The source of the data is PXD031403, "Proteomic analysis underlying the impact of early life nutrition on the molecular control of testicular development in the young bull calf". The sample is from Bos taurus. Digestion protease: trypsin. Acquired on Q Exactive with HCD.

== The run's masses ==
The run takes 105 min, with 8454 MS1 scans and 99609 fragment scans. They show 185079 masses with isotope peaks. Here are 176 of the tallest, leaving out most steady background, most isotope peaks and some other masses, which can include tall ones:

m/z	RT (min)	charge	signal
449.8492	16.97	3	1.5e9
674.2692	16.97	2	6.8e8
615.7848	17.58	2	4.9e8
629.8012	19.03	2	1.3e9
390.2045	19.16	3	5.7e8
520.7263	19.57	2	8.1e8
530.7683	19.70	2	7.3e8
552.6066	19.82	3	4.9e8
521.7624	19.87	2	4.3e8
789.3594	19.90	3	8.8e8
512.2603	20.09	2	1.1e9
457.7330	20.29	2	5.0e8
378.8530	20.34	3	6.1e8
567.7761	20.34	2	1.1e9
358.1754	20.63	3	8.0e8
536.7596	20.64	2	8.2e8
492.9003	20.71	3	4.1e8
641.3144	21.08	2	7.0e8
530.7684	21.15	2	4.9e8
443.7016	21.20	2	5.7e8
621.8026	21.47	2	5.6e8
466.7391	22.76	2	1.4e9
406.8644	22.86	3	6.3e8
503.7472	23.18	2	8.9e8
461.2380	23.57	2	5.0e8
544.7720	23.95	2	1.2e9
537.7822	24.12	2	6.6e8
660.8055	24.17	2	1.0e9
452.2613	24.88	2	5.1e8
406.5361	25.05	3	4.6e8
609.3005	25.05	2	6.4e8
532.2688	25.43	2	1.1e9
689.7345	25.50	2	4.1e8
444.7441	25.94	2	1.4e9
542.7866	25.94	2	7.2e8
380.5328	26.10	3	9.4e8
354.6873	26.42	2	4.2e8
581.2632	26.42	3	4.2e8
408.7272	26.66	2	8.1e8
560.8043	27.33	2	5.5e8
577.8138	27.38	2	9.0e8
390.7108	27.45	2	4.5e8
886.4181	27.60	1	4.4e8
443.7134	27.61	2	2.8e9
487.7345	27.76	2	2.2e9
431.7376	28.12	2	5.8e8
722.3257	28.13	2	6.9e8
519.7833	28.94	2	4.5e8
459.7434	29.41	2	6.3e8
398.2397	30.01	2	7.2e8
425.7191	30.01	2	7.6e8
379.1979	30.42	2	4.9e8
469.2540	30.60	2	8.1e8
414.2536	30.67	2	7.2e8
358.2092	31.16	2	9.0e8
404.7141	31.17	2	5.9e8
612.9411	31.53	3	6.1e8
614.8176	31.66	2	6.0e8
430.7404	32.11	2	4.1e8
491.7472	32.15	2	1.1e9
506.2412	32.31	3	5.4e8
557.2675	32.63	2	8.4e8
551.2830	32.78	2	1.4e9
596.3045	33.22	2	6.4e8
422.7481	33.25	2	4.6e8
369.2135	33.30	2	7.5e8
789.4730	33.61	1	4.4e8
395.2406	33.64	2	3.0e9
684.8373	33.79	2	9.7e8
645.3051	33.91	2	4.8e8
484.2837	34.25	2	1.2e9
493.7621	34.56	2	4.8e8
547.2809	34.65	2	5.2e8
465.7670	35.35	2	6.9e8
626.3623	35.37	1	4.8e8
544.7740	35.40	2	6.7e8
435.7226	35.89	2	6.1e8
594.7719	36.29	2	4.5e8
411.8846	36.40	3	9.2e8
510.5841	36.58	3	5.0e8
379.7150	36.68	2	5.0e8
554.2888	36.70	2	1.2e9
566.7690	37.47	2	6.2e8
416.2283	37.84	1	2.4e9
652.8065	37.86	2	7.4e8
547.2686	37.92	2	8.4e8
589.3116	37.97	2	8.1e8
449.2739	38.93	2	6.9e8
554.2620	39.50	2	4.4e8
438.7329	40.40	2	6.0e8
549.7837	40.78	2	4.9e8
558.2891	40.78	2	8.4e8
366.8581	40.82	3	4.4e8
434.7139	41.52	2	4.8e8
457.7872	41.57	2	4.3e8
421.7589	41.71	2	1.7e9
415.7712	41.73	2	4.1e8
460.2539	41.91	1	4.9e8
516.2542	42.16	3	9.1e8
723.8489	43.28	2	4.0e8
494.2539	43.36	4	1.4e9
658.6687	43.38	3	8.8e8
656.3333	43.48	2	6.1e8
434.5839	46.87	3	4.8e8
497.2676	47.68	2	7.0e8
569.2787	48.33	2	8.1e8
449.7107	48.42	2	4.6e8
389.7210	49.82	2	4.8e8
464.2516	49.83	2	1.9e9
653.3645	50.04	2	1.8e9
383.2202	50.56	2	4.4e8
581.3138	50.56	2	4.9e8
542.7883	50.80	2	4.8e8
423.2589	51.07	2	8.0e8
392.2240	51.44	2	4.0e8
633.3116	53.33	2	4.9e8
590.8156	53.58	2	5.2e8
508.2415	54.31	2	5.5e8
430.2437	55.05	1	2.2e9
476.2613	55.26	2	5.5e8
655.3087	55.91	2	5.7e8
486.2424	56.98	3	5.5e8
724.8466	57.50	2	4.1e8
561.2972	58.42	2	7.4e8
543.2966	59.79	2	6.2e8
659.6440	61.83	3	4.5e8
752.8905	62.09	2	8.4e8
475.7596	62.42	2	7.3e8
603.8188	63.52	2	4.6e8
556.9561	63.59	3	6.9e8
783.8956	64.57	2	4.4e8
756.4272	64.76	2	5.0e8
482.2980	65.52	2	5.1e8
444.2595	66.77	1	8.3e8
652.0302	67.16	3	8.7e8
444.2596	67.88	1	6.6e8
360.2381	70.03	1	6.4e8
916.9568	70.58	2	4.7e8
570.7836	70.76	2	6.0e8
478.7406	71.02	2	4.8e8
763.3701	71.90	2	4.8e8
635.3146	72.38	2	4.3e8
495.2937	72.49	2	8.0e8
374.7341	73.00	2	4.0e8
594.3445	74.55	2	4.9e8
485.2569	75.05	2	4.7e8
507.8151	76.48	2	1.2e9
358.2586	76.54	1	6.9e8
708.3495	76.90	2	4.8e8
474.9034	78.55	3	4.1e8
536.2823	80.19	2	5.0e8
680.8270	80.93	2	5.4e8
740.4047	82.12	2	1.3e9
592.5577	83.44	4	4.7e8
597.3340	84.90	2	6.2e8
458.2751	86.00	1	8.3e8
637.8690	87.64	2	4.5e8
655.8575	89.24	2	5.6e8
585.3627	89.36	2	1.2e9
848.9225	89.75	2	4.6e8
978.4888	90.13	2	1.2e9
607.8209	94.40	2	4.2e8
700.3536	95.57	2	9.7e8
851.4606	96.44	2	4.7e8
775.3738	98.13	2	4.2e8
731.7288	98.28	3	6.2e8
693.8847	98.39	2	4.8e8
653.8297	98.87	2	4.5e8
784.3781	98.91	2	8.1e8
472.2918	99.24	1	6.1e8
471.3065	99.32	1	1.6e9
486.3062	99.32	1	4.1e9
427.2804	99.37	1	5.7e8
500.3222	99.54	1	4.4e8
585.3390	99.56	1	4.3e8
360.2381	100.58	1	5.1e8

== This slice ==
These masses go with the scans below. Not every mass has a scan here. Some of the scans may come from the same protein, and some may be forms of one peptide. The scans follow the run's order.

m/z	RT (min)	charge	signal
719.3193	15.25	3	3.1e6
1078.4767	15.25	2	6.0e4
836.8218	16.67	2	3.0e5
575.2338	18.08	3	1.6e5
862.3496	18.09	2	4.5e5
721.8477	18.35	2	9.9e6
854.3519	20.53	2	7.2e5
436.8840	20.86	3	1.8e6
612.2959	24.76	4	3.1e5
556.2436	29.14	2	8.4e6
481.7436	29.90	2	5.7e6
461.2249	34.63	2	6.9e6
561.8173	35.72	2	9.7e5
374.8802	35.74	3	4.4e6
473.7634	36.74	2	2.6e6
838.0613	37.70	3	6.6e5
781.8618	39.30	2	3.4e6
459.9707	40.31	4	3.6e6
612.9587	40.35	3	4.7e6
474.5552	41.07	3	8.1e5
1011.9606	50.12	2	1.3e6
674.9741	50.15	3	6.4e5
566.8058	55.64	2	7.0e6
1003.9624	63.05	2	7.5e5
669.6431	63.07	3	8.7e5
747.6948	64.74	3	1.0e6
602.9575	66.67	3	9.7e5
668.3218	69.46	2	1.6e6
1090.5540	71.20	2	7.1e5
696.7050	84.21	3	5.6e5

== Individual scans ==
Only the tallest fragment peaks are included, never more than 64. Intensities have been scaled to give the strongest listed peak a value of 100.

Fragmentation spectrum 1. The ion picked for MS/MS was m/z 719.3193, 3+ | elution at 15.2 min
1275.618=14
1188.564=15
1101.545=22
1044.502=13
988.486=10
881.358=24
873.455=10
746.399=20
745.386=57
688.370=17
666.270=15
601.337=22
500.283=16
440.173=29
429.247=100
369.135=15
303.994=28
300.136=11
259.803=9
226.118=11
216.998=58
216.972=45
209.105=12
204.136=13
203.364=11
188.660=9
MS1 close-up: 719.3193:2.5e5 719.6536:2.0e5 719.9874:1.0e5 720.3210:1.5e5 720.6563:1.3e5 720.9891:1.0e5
Peptide matches: {"AHC[Carbamidomethyl]APESQSSGGGGQGSTAPQGK": "near certain"}
From: Paralemmin 2 (PALM2, F1N1T3)
Matched peaks:
- y2+, 204.136
- b2+, 209.105
- int PQ, 226.118
- b3+, 369.135
- y4+, 429.247
- b4+, 440.173
- y5+, 500.283
- y6+, 601.337
- b6+, 666.270
- y7+, 688.370
- y8+, 745.386
- y9+, 873.455
- b8+, 881.358
- y12+, 1044.502
- y13+, 1101.545
- y14+, 1188.564
- y15+, 1275.618

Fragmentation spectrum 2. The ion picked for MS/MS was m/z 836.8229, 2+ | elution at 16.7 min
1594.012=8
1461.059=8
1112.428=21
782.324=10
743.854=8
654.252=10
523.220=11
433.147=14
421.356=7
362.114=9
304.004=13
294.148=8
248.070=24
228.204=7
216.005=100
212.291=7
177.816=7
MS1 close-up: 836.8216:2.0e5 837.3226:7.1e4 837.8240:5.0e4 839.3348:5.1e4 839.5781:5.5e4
Peptide matches: {"SC[Carbamidomethyl]NAQSDQGAMNDM[Oxidation]K": "near certain"}
From: Reversion-inducing cysteine-rich protein with Kazal motifs (RECK, E1BCI6)
Matched peaks:
- b2+, 248.070
- y2+, 294.148
- b3+, 362.114
- b4+, 433.147
- y4+, 523.220
- y5+, 654.252
- y7+, 782.324
- y10+, 1112.428

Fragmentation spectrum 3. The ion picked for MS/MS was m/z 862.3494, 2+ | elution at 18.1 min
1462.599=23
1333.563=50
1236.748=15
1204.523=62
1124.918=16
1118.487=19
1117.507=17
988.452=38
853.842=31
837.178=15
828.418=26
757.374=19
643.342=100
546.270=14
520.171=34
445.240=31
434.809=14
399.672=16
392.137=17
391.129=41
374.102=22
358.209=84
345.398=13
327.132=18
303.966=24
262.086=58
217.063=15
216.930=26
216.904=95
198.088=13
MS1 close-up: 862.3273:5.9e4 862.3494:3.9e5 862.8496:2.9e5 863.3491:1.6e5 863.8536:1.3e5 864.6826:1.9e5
Peptide matches: {"M[Oxidation]NEESEC[Carbamidomethyl]ANPTSPNK": "near certain"}
From: Serine/threonine-protein kinase 10 (STK10, E1BK52)
Matched peaks:
- b2-CH4SO+, 198.088
- b2+, 262.086
- b3-CH4SO+, 327.132
- y3+, 358.209
- b3-NH3+, 374.102
- b3+, 391.129
- y4+, 445.240
- b4+, 520.171
- y6+, 643.342
- y7+, 757.374
- y8+, 828.418
- precursor-NH3++, 853.842
- y9+, 988.452
- y10+, 1117.507
- y11+, 1204.523
- y12+, 1333.563
- y13+, 1462.599

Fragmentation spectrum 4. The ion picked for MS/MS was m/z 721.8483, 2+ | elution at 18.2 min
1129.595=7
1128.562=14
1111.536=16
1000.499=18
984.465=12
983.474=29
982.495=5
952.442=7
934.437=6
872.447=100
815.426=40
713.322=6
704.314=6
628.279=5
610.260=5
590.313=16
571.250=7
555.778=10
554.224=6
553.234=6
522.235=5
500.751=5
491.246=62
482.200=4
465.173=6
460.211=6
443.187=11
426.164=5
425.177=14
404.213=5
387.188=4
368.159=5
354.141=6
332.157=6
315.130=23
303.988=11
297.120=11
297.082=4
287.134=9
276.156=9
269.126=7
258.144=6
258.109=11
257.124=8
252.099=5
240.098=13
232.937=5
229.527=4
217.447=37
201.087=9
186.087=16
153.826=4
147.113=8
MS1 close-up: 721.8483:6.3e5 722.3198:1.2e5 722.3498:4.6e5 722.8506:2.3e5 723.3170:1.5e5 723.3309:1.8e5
Peptide matches: {"GGAEQQGPQVSQEK": "near certain"}
From: Paralemmin 2 (PALM2, F1N1T3)
Matched peaks:
- y1+, 147.113
- b3+, 186.087
- int AE, 201.087
- int EQ-H2O, 240.098
- int QQ, 257.124
- int EQ, 258.109
- y2-H2O+, 258.144
- y2+, 276.156
- a4+, 287.134
- b4-H2O+, 297.120
- b4+, 315.130
- y3-NH3+, 387.188
- y3+, 404.213
- b5-H2O+, 425.177
- b5-NH3+, 426.164
- b5+, 443.187
- y4+, 491.246
- y9++, 500.751
- b6-H2O+, 553.234
- b6-NH3+, 554.224
- y10-H2O++, 555.778
- b6+, 571.250
- y5+, 590.313
- b7-H2O+, 610.260
- y7+, 815.426
- y8+, 872.447
- b10-H2O+, 934.437
- b10+, 952.442
- y9-H2O+, 982.495
- y9-NH3+, 983.474
- y9+, 1000.499
- y10-NH3+, 1111.536
- y10+, 1128.562

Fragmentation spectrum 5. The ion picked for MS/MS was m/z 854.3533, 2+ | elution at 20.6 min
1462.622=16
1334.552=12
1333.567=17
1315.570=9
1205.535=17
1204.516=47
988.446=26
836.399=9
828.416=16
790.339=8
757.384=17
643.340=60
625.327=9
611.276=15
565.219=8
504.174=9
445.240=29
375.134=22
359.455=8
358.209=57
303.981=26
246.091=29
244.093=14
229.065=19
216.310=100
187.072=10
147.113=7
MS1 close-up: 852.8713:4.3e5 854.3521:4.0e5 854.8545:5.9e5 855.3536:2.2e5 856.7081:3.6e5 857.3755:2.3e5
Relative to scan 3, this peptide measures about 15.99 Da lighter. Shared peaks include that scan's y4+, y6+, y7+, y8+, y9+, y11+, y12+ and y13+. Shifted by that mass: that scan's b2+ to 246.091, b3+ to 375.134, b4+ to 504.174.
Peptide matches: {"MNEESEC[Carbamidomethyl]ANPTSPNK": "near certain"}
From: Serine/threonine-protein kinase 10 (STK10, E1BK52)
Matched peaks:
- y1+, 147.113
- b2-NH3+, 229.065
- int NE, 244.093
- b2+, 246.091
- y3+, 358.209
- b3+, 375.134
- y4+, 445.240
- b4+, 504.174
- y6-H2O+, 625.327
- y6+, 643.340
- y7+, 757.384
- y8+, 828.416
- y9+, 988.446
- y11+, 1204.516
- y12-H2O+, 1315.570
- y12+, 1333.567
- y13+, 1462.622

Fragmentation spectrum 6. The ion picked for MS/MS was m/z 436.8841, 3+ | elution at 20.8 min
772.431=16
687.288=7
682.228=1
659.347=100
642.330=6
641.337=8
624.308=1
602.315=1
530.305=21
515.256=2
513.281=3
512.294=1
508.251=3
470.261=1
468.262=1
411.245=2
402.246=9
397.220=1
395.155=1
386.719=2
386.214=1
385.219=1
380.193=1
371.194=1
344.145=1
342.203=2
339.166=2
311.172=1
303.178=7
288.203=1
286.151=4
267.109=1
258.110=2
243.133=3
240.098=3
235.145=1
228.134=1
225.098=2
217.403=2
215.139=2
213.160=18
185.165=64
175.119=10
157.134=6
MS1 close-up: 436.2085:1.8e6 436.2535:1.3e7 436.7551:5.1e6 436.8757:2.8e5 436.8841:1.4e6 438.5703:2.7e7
Peptide matches: {"HELQLEQM[Oxidation]HK": "very likely"}
From: Serine/threonine-protein kinase 10 (STK10, E1BK52)
Matched peaks:
- b2+, 267.109
- b5++, 311.172
- b3+, 380.193
- b4+, 508.251
- y5-CH4SO+, 624.308
Probably mixed in: VIEQVQR (2+), giving y1+ 175.119, b2+ 213.160, y2+ 303.178, b3+ 342.203, y3+ 402.246, b4+ 470.261, y4+ 530.305, y5+ 659.347, y6+ 772.431

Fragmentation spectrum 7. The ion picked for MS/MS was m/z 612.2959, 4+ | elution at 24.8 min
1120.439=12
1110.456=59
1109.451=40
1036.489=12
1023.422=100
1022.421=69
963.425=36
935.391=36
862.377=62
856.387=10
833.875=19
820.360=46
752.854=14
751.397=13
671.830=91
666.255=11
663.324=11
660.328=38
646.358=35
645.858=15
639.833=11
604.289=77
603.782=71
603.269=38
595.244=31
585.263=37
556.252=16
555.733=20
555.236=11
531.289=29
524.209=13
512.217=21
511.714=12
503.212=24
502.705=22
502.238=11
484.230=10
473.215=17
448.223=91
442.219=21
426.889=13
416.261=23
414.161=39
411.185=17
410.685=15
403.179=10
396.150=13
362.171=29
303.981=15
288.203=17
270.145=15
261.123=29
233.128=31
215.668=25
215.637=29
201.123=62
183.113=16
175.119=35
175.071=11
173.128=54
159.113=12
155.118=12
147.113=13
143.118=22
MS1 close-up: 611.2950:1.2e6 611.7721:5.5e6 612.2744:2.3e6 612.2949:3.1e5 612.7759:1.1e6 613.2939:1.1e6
Peptide matches: no peptide assigned
Some peaks fit a peptide that may have been co-isolated: LSSDC[Carbamidomethyl]EDQIR (2+), giving y1+ 175.119, b2+ 201.123, y2+ 288.203, b4+ 403.179, y3+ 416.261, y4+ 531.289, y5+ 660.328, y6+ 820.360, y7+ 935.391, y8+ 1022.421, y9+ 1109.451

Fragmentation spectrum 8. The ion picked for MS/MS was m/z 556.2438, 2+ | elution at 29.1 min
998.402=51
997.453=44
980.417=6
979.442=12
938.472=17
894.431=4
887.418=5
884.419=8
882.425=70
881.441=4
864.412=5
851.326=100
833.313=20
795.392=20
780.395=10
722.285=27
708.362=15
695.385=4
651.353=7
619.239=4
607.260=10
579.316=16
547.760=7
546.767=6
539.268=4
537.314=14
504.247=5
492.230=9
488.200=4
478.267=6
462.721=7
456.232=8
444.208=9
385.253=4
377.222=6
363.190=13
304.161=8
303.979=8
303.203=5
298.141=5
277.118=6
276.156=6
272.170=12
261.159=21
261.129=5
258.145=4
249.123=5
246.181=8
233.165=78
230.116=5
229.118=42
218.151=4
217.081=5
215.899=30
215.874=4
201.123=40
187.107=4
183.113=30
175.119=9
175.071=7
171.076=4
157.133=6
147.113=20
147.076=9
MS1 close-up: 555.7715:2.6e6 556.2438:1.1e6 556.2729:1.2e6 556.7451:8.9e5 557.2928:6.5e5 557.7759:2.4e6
Peptide matches: {"LFEDDESEK": "near certain"}
From: Paralemmin 2 (PALM2, F1N1T3)
Matched peaks:
- y1+, 147.113
- a2+, 233.165
- y2-H2O+, 258.145
- b2+, 261.159
- y2+, 276.156
- y3+, 363.190
- y4+, 492.230
- y5+, 607.260
- y6+, 722.285
- y7-H2O+, 833.313
- y7+, 851.326
- y8+, 998.402
Probably mixed in: LDSSETTMVK (2+), giving b2+ 229.118, y2+ 246.181, y3+ 377.222, y4+ 478.267, y5+ 579.316, y6+ 708.362, y7+ 795.392, y8+ 882.425, y9+ 997.453

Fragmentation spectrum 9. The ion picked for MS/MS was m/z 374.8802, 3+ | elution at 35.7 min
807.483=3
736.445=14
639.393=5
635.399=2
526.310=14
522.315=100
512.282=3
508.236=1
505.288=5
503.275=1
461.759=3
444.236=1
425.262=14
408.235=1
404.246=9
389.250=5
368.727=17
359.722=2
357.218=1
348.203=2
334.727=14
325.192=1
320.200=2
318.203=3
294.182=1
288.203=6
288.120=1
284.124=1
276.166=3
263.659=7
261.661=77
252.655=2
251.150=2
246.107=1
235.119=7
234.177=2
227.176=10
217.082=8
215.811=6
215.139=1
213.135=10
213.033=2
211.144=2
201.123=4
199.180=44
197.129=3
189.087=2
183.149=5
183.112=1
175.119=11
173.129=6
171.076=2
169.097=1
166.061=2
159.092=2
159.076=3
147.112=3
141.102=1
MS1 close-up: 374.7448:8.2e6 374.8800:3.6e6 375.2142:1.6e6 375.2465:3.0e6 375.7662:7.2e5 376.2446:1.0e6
Peptide matches: {"VTDAPIHITR": "near certain"}
From: CDKN2A interacting protein (CDKN2AIP, F1MTI2)
Matched peaks:
- a2+, 173.129
- y1+, 175.119
- b2-H2O+, 183.112
- b2+, 201.123
- y4++, 263.659
- y2+, 276.166
- int DAP, 284.124
- int TDA, 288.120
- y5++, 320.200
- int PIH, 348.203
- y6-H2O++, 359.722
- y6++, 368.727
- y3+, 389.250
- y7++, 404.246
- y8++, 461.759
- y9-H2O++, 503.275
- y9++, 512.282
- y4+, 526.310
- y5+, 639.393
- y6+, 736.445
- y7+, 807.483

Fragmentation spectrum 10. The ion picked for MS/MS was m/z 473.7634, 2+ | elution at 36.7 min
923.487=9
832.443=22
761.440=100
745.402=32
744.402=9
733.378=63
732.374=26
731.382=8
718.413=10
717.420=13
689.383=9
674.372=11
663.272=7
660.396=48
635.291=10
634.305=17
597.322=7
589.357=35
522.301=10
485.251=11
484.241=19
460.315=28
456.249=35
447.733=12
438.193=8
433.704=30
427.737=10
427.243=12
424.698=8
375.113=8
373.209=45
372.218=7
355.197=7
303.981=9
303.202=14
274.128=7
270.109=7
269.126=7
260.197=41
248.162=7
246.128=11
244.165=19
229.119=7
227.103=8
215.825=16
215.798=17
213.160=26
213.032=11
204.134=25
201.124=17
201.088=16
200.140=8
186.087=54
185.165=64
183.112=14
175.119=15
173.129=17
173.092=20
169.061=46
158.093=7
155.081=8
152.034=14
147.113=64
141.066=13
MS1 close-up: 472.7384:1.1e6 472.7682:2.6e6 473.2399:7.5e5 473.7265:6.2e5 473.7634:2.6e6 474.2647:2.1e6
Peptide matches: {"GQTAESLLK": "near certain"}
From: NADPH oxidase 2 (CYBB, O46522)
Matched peaks:
- y1+, 147.113
- a2+, 158.093
- b2-NH3+, 169.061
- b2+, 186.087
- y2+, 260.197
- b3-H2O+, 269.126
- b3-NH3+, 270.109
- y7-H2O++, 372.218
- y4+, 460.315
- y5+, 589.357
- y6+, 660.396
- y7+, 761.440

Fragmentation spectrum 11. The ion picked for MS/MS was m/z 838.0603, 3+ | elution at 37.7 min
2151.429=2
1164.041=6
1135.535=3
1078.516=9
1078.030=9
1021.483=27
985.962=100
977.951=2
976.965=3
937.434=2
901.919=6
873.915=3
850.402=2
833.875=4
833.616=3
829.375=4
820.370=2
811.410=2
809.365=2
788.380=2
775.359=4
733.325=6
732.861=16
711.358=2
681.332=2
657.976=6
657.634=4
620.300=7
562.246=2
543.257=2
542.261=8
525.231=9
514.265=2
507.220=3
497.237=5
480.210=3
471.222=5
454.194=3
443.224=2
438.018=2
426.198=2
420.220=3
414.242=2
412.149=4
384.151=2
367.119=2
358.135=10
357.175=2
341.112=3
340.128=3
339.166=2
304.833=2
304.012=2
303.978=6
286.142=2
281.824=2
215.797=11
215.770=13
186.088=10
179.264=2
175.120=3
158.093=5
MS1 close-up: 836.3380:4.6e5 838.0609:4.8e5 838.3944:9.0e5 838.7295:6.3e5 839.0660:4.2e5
Peptide matches: {"NAGDLAPAGGAASAPREEAADAESGTR": "very likely"}
From: CDKN2A interacting protein (CDKN2AIP, F1MTI2)
Matched peaks:
- a2+, 158.093
- y1+, 175.120
- b2+, 186.088
- int GDL, 286.142
- b4-H2O+, 340.128
- b4-NH3+, 341.112
- int AGDL, 357.175
- b4+, 358.135
- y4+, 420.220
- a5+, 443.224
- b5-NH3+, 454.194
- b5+, 471.222
- a6+, 514.265
- b6-NH3+, 525.231
- b6+, 542.261
- y6+, 620.300
- y19++, 901.919
- y20++, 937.434
- y21-H2O++, 976.965
- y21++, 985.962
- y22++, 1021.483
- y23++, 1078.030
- y24++, 1135.535
- y25++, 1164.041

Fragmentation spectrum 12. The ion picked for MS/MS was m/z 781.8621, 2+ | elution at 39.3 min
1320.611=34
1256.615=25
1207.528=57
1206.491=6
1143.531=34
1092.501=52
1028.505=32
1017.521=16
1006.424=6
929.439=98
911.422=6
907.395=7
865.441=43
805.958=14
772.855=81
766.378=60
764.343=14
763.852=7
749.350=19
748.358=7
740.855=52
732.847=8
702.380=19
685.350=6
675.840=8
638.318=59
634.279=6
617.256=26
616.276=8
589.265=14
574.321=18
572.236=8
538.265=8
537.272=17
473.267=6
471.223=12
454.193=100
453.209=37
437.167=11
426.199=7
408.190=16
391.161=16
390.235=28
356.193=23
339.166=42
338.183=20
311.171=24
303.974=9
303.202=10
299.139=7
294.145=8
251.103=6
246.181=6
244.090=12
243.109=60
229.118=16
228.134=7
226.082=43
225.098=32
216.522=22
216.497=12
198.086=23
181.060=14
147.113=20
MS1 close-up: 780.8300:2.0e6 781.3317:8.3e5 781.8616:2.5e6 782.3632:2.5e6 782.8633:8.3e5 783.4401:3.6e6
Peptide matches: {"QNLDYYQTM[Oxidation]SGVK": "near certain"}
From: procollagen-proline 3-dioxygenase (P3H1, A4FUY3)
Matched peaks:
- y1+, 147.113
- b2-H2O+, 225.098
- b2-NH3+, 226.082
- int NL, 228.134
- int LD, 229.118
- b2+, 243.109
- y2+, 246.181
- y3+, 303.202
- b3-H2O+, 338.183
- b3-NH3+, 339.166
- b3+, 356.193
- y4+, 390.235
- b4-H2O+, 453.209
- b4-NH3+, 454.193
- b4+, 471.223
- y5+, 537.272
- y6-CH4SO+, 574.321
- b5-H2O+, 616.276
- b5-NH3+, 617.256
- b5+, 634.279
- y6+, 638.318
- y7-CH4SO+, 702.380
- y7-NH3+, 749.350
- y7+, 766.378
- precursor-H2O++, 772.855
- y8-CH4SO+, 865.441
- b7-H2O+, 907.395
- y8-H2O+, 911.422
- y8+, 929.439
- y9-CH4SO+, 1028.505
- y9+, 1092.501
- y10-CH4SO+, 1143.531
- y10+, 1207.528
- y11-CH4SO+, 1256.615
- y11+, 1320.611

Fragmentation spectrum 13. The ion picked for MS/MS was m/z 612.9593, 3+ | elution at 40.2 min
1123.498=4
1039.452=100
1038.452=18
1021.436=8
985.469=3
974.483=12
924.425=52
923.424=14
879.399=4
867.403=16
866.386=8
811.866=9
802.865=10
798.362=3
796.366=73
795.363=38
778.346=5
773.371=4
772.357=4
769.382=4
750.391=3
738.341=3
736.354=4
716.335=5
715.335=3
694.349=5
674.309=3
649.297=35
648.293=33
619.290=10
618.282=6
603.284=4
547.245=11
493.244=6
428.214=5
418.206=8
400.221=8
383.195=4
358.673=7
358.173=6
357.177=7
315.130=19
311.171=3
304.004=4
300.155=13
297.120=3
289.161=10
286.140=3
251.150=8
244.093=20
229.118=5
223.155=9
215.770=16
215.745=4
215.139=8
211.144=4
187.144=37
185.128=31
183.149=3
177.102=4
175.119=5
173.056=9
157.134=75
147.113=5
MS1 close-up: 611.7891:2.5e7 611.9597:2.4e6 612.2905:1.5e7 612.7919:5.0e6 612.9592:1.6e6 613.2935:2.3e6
Peptide matches: {"TIEEQLDEEHLESHK": "very likely"}
From: Paralemmin 2 (PALM2, F1N1T3)
Matched peaks:
- y1+, 147.113
- y3-H2O++, 177.102
- a2+, 187.144
- b2+, 215.139
- y11-NH3++, 674.309
- y12-H2O++, 738.341
- y6+, 750.391
- y13-H2O++, 802.865
- y13++, 811.866
- y9+, 1123.498
Probably mixed in: ALDGAFTEENR (2+), giving y1+ 175.119, b2+ 185.128, y2+ 289.161, b3+ 300.155, b4+ 357.177, y3+ 418.206, b5+ 428.214, y4+ 547.245, y5+ 648.293, y6+ 795.363, y8+ 923.424, y9+ 1038.452

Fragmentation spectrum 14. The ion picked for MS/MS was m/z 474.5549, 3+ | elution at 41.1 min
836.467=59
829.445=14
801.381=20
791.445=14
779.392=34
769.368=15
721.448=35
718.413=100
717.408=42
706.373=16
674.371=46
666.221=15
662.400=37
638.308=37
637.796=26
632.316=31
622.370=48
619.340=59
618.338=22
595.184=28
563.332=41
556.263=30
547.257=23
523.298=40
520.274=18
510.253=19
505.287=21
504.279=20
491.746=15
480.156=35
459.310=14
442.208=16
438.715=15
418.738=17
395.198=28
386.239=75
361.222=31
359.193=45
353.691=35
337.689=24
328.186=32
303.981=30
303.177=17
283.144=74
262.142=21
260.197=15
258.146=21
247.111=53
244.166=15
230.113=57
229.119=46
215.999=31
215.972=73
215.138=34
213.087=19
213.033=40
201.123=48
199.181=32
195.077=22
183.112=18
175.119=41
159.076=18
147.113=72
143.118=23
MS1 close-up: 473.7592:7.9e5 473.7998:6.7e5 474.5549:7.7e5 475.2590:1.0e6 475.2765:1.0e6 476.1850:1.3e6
Peptide matches: {"FYEVNHC[Carbamidomethyl]LPDK": "near certain"}
From: Piwi-like protein 2 (PIWIL2, A0AAA9TFZ3)
Matched peaks:
- y1+, 147.113
- y2+, 262.142
- a2+, 283.144
- y3+, 359.193
- y7++, 442.208
- y8++, 491.746
- y9-H2O++, 547.257
- y9++, 556.263
- y5+, 632.316
- y10++, 637.796
- y6+, 769.368

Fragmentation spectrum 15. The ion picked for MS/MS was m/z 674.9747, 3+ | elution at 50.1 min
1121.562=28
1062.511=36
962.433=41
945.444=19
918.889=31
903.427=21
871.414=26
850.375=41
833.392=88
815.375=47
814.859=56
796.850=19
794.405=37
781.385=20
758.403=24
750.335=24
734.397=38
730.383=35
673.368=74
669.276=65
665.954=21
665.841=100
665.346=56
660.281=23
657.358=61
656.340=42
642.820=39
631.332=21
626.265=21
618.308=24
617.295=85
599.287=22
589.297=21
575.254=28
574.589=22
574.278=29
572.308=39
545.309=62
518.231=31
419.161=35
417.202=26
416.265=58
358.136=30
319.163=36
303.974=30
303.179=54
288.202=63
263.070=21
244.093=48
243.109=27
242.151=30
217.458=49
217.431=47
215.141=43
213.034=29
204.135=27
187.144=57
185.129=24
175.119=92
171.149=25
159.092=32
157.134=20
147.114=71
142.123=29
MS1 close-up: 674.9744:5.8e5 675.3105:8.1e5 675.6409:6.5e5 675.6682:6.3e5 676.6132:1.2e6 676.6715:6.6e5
Peptide matches: {"VVM[Oxidation]DGVISDEEC[Carbamidomethyl]QELQR": "near certain"}
From: procollagen-proline 3-dioxygenase (P3H1, A4FUY3)
Matched peaks:
- a2+, 171.149
- y1+, 175.119
- y2+, 303.179
- y3+, 416.265
- y6++, 417.202
- int VM[Oxidation]DG, 419.161
- b5+, 518.231
- y4+, 545.309
- b6-H2O+, 599.287
- b6+, 617.295
- y5-NH3+, 656.340
- y5+, 673.368
- b7+, 730.383
- y6-H2O+, 815.375
- y6+, 833.392
- y7+, 962.433

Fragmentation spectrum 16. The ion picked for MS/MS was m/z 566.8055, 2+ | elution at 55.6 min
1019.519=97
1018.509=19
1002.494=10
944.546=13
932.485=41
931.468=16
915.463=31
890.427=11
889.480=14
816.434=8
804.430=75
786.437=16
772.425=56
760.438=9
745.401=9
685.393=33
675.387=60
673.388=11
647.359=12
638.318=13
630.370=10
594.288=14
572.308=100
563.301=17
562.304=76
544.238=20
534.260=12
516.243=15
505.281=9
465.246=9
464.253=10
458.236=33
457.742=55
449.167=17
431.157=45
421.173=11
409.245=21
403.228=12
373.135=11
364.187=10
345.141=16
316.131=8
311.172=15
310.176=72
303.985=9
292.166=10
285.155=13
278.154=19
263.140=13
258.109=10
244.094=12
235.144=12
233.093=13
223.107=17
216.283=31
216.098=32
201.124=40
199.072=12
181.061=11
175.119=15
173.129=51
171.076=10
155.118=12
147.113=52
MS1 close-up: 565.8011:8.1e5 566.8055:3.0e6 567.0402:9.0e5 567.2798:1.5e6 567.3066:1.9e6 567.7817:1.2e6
Peptide matches: {"ISQEIGNLMK": "near certain"}
From: procollagen-proline 3-dioxygenase (P3H1, A4FUY3)
Matched peaks:
- y1+, 147.113
- a2+, 173.129
- b2+, 201.124
- int SQ, 216.098
- int QE, 258.109
- y2+, 278.154
- int IGN, 285.155
- b3-H2O+, 311.172
- int SQE, 345.141
- y8-H2O++, 457.742
- y8-NH3++, 458.236
- y4+, 505.281
- y5+, 562.304
- y6+, 675.387
- y7+, 804.430
- y8-NH3+, 915.463
- y8+, 932.485
- y9-NH3+, 1002.494
- y9+, 1019.519
Probably mixed in: NEEILNC[Carbamidomethyl]LK (2+), giving b2+ 244.094, b3+ 373.135, y5+ 647.359, y6+ 760.438, y7+ 889.480

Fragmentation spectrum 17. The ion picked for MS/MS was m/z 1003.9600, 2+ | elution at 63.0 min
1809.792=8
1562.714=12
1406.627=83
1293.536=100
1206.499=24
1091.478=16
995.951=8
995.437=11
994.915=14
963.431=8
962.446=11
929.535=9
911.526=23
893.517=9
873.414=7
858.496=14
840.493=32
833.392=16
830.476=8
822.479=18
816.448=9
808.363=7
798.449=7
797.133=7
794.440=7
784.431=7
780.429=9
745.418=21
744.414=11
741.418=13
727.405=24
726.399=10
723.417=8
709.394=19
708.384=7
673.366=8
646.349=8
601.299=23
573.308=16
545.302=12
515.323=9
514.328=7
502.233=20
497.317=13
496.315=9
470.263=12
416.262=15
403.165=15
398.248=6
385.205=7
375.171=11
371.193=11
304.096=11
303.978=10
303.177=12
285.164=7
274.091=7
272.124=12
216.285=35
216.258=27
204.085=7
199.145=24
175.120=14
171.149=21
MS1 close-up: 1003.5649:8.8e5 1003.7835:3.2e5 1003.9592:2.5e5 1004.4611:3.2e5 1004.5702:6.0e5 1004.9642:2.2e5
Against scan 15, the neutral mass is about 16.00 Da lighter. The peaks in common include that scan's y1+, y2+, y3+, y4+, y5+, y6+ and y7+. Shifted by that mass: scan 15's b5+ to 502.233, b6+ to 601.299.
Peptide matches: {"VVMDGVISDEEC[Carbamidomethyl]QELQR": "near certain"}
From: procollagen-proline 3-dioxygenase (P3H1, A4FUY3)
Matched peaks:
- a2+, 171.149
- y1+, 175.120
- b2+, 199.145
- int DGV, 272.124
- y2-H2O+, 285.164
- y2+, 303.177
- int MDG, 304.096
- int QEL, 371.193
- y3-H2O+, 398.248
- int VMDG, 403.165
- y3+, 416.262
- b5+, 502.233
- y4+, 545.302
- a6+, 573.308
- b6+, 601.299
- y5+, 673.366
- y6+, 833.392
- y7+, 962.446
- precursor-NH3++, 995.437
- y8+, 1091.478
- y9+, 1206.499
- y10+, 1293.536
- y11+, 1406.627
- y13+, 1562.714

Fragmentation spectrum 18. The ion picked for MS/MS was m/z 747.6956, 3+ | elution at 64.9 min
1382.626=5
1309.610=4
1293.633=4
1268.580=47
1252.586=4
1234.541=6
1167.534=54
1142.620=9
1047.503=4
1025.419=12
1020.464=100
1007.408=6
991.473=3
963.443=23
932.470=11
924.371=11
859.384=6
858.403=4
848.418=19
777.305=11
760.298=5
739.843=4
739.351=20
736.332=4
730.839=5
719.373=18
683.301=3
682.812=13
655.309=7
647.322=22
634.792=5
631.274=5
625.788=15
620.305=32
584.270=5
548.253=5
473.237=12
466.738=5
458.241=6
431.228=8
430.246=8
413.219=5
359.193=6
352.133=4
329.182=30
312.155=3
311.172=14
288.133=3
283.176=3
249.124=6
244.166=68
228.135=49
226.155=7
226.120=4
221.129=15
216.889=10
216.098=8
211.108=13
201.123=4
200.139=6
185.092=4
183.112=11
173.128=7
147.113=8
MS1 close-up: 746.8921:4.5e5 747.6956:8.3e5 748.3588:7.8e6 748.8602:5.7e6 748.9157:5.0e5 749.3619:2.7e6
Peptide matches: {"DKEEPHPTFLDPSSLAAGDSK": "toss-up"}
From: Piwi-like protein 2 (PIWIL2, A0AAA9TFZ3), if the peptide is right
Matched peaks:
- y1+, 147.113
- b2-H2O+, 226.120
- y10++, 466.738
- b11++, 655.309
- b6+, 736.332
- y10+, 932.470
- y11+, 1047.503
- b11+, 1309.610
Probably mixed in: LNTFGDEVFNDPK (2+), giving b2+ 228.135, y2+ 244.166, b3+ 329.182, y3+ 359.193, y4+ 473.237, y5+ 620.305, y6+ 719.373, y7+ 848.418, y8+ 963.443, y9+ 1020.464, y10+ 1167.534, y11+ 1268.580, y12+ 1382.626

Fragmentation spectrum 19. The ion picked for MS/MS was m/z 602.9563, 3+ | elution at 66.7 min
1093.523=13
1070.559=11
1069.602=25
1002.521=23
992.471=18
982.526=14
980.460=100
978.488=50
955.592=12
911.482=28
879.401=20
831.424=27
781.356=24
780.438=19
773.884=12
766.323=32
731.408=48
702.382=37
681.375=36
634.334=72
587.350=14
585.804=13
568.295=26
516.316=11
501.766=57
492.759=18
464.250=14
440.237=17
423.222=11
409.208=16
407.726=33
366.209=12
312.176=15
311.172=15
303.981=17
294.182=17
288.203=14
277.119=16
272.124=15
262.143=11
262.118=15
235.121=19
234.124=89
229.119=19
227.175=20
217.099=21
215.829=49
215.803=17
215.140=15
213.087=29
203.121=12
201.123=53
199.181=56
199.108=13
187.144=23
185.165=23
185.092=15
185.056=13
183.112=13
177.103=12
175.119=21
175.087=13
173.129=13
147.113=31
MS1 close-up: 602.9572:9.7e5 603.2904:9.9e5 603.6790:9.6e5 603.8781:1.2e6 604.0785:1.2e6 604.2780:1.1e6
Peptide matches: {"NFYDPTSAMVLQQHR": "near certain"}
From: Piwi-like protein 2 (PIWIL2, A0AAA9TFZ3)
Matched peaks:
- y1+, 175.119
- a2+, 234.124
- b2+, 262.118
- y2+, 312.176
- y3+, 440.237
- y4+, 568.295
- y10++, 585.804
- y11++, 634.334
- y5+, 681.375
- y6+, 780.438
- y7+, 911.482
- y8+, 982.526

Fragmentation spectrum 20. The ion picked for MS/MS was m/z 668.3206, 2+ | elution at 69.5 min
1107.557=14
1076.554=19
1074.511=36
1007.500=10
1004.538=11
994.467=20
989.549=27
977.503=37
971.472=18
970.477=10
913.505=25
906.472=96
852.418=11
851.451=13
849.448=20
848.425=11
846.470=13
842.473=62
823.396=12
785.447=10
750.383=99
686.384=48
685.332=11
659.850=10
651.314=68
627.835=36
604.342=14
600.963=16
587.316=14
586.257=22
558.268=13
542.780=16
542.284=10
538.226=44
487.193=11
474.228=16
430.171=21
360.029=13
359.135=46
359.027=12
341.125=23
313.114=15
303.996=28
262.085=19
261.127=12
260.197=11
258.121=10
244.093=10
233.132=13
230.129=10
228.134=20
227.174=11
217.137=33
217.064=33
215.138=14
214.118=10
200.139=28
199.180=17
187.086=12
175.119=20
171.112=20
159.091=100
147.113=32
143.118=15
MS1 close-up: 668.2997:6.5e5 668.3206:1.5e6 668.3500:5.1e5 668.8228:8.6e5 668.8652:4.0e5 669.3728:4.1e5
Peptide matches: {"GDWAGVVLSM[Oxidation]ER": "near certain"}
From: procollagen-proline 3-dioxygenase (P3H1, A4FUY3)
Matched peaks:
- imm(W), 159.091
- y1+, 175.119
- int AGV, 228.134
- b3-H2O+, 341.125
- b3+, 359.135
- b4+, 430.171
- y4-CH4SO+, 474.228
- b5+, 487.193
- y4+, 538.226
- a6+, 558.268
- b6+, 586.257
- y5-CH4SO+, 587.316
- y5+, 651.314
- b7+, 685.332
- y6-CH4SO+, 686.384
- y6+, 750.383
- y7-CH4SO+, 785.447
- y8-CH4SO+, 842.473
- y7+, 849.448
- y8+, 906.472
- y9-CH4SO+, 913.505
- y9+, 977.503

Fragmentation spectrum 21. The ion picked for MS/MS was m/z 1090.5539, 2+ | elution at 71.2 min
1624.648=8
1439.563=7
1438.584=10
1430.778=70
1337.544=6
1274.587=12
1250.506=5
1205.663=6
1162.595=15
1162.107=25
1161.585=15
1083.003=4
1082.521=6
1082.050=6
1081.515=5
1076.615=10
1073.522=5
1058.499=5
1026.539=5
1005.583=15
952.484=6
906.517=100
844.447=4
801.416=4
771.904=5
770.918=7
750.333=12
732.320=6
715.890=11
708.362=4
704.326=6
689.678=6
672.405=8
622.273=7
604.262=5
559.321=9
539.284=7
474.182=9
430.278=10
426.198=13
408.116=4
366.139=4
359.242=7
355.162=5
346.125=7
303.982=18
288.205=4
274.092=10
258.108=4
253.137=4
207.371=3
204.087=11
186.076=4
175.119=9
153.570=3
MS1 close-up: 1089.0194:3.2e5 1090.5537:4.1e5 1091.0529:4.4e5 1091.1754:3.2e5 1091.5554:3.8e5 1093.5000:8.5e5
Peptide matches: {"LYSEEQPQEAVPHLEAALR": "near certain"}
From: procollagen-proline 3-dioxygenase (P3H1, A4FUY3)
Matched peaks:
- y1+, 175.119
- int EQ, 258.108
- y2+, 288.205
- int SEE, 346.125
- int EQP, 355.162
- y3+, 359.242
- int PQEA, 426.198
- y4+, 430.278
- int SEEQ, 474.182
- y5+, 559.321
- b5-H2O+, 604.262
- b5+, 622.273
- y6+, 672.405
- y13++, 715.890
- b6-H2O+, 732.320
- b6+, 750.333
- y14-H2O++, 770.918
- y15++, 844.447
- y8+, 906.517
- y17++, 952.484
- y9+, 1005.583
- y10+, 1076.615
- precursor-NH3++, 1082.050
- y11+, 1205.663
- b11+, 1274.587
- y13+, 1430.778

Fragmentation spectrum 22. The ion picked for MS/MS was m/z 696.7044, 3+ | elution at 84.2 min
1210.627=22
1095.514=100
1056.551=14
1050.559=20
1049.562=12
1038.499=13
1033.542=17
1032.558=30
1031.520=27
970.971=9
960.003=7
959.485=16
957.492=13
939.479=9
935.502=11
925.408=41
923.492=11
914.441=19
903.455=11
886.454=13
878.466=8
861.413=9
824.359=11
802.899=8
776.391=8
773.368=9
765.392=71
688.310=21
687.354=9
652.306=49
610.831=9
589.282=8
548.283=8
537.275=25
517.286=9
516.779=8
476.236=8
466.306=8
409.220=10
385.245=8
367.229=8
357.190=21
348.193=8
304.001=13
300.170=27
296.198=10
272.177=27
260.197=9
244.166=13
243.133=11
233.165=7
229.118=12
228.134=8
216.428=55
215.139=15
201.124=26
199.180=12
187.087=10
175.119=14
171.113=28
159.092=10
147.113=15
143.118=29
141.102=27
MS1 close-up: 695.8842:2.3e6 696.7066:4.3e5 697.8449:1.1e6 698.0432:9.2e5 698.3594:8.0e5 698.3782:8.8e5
Peptide matches: {"AVLTVVKDDDPGILDQFSR": "near certain"}
From: Paralemmin 2 (PALM2, F1N1T3)
Matched peaks:
- a2+, 143.118
- b2+, 171.113
- y1+, 175.119
- b4-H2O+, 367.229
- b4+, 385.245
- y3+, 409.220
- b5-H2O+, 466.306
- y9++, 516.779
- y9++ M+1, 517.286
- y4+, 537.275
- y5+, 652.306
- y6+, 765.392
- y14++, 802.899
- y7+, 878.466
- y8+, 935.502
- b18++, 957.492
- y17++, 959.485
- y9+, 1032.558
- b10+, 1056.551
- b12+, 1210.627

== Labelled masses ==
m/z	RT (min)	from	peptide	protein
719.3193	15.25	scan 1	AHC[Carbamidomethyl]APESQSSGGGGQGSTAPQGK	PALM2
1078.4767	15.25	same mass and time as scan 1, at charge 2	AHC[Carbamidomethyl]APESQSSGGGGQGSTAPQGK	PALM2
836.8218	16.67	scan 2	SC[Carbamidomethyl]NAQSDQGAMNDM[Oxidation]K	RECK
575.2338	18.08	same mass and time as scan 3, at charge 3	M[Oxidation]NEESEC[Carbamidomethyl]ANPTSPNK	STK10
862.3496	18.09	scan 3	M[Oxidation]NEESEC[Carbamidomethyl]ANPTSPNK	STK10
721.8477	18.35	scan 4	GGAEQQGPQVSQEK	PALM2
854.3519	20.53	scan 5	MNEESEC[Carbamidomethyl]ANPTSPNK	STK10
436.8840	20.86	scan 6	HELQLEQM[Oxidation]HK	STK10
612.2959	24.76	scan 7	not assigned	-
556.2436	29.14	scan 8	LFEDDESEK	PALM2
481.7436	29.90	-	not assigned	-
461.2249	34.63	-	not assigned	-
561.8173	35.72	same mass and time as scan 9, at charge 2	VTDAPIHITR	CDKN2AIP
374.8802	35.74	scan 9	VTDAPIHITR	CDKN2AIP
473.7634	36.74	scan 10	GQTAESLLK	CYBB
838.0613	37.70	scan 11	NAGDLAPAGGAASAPREEAADAESGTR	CDKN2AIP
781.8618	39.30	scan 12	QNLDYYQTM[Oxidation]SGVK	P3H1
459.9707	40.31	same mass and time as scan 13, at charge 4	TIEEQLDEEHLESHK	PALM2
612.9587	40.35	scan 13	TIEEQLDEEHLESHK	PALM2
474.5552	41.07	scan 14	FYEVNHC[Carbamidomethyl]LPDK	PIWIL2
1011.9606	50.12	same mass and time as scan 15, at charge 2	VVM[Oxidation]DGVISDEEC[Carbamidomethyl]QELQR	P3H1
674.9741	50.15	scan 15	VVM[Oxidation]DGVISDEEC[Carbamidomethyl]QELQR	P3H1
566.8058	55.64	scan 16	ISQEIGNLMK	P3H1
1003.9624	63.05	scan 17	VVMDGVISDEEC[Carbamidomethyl]QELQR	P3H1
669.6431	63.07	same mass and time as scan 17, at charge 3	VVMDGVISDEEC[Carbamidomethyl]QELQR	P3H1
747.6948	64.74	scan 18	DKEEPHPTFLDPSSLAAGDSK (uncertain)	PIWIL2, if the peptide is right
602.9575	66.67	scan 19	NFYDPTSAMVLQQHR	PIWIL2
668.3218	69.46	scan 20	GDWAGVVLSM[Oxidation]ER	P3H1
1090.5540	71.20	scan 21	LYSEEQPQEAVPHLEAALR	P3H1
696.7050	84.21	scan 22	AVLTVVKDDDPGILDQFSR	PALM2

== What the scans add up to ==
- Scans 1, 4, 8, 13 and 22: 5 peptides of Paralemmin 2 (PALM2, F1N1T3). These scans cover residues 234-242, 290-304, 428-450, 478-496 and 632-645 of its 912 residues.
- Scans 3, 5 and 6: 2 peptides of Serine/threonine-protein kinase 10 (STK10, E1BK52). These scans cover residues 585-594 and 939-953 of its 966 residues.
- Scans 9 and 11: 2 peptides of CDKN2A interacting protein (CDKN2AIP, F1MTI2). These scans cover residues 208-234 and 275-284 of its 746 residues.
- Scans 12, 15, 16, 17, 20 and 21: 5 peptides of procollagen-proline 3-dioxygenase (P3H1, A4FUY3). These scans cover residues 49-60, 181-193, 215-233, 417-426 and 472-488 of its 736 residues.
- Scans 14 and 19: 2 peptides of Piwi-like protein 2 (PIWIL2, A0AAA9TFZ3). These scans cover residues 429-443 and 886-896 of its 1060 residues. Scan 18 may belong here too.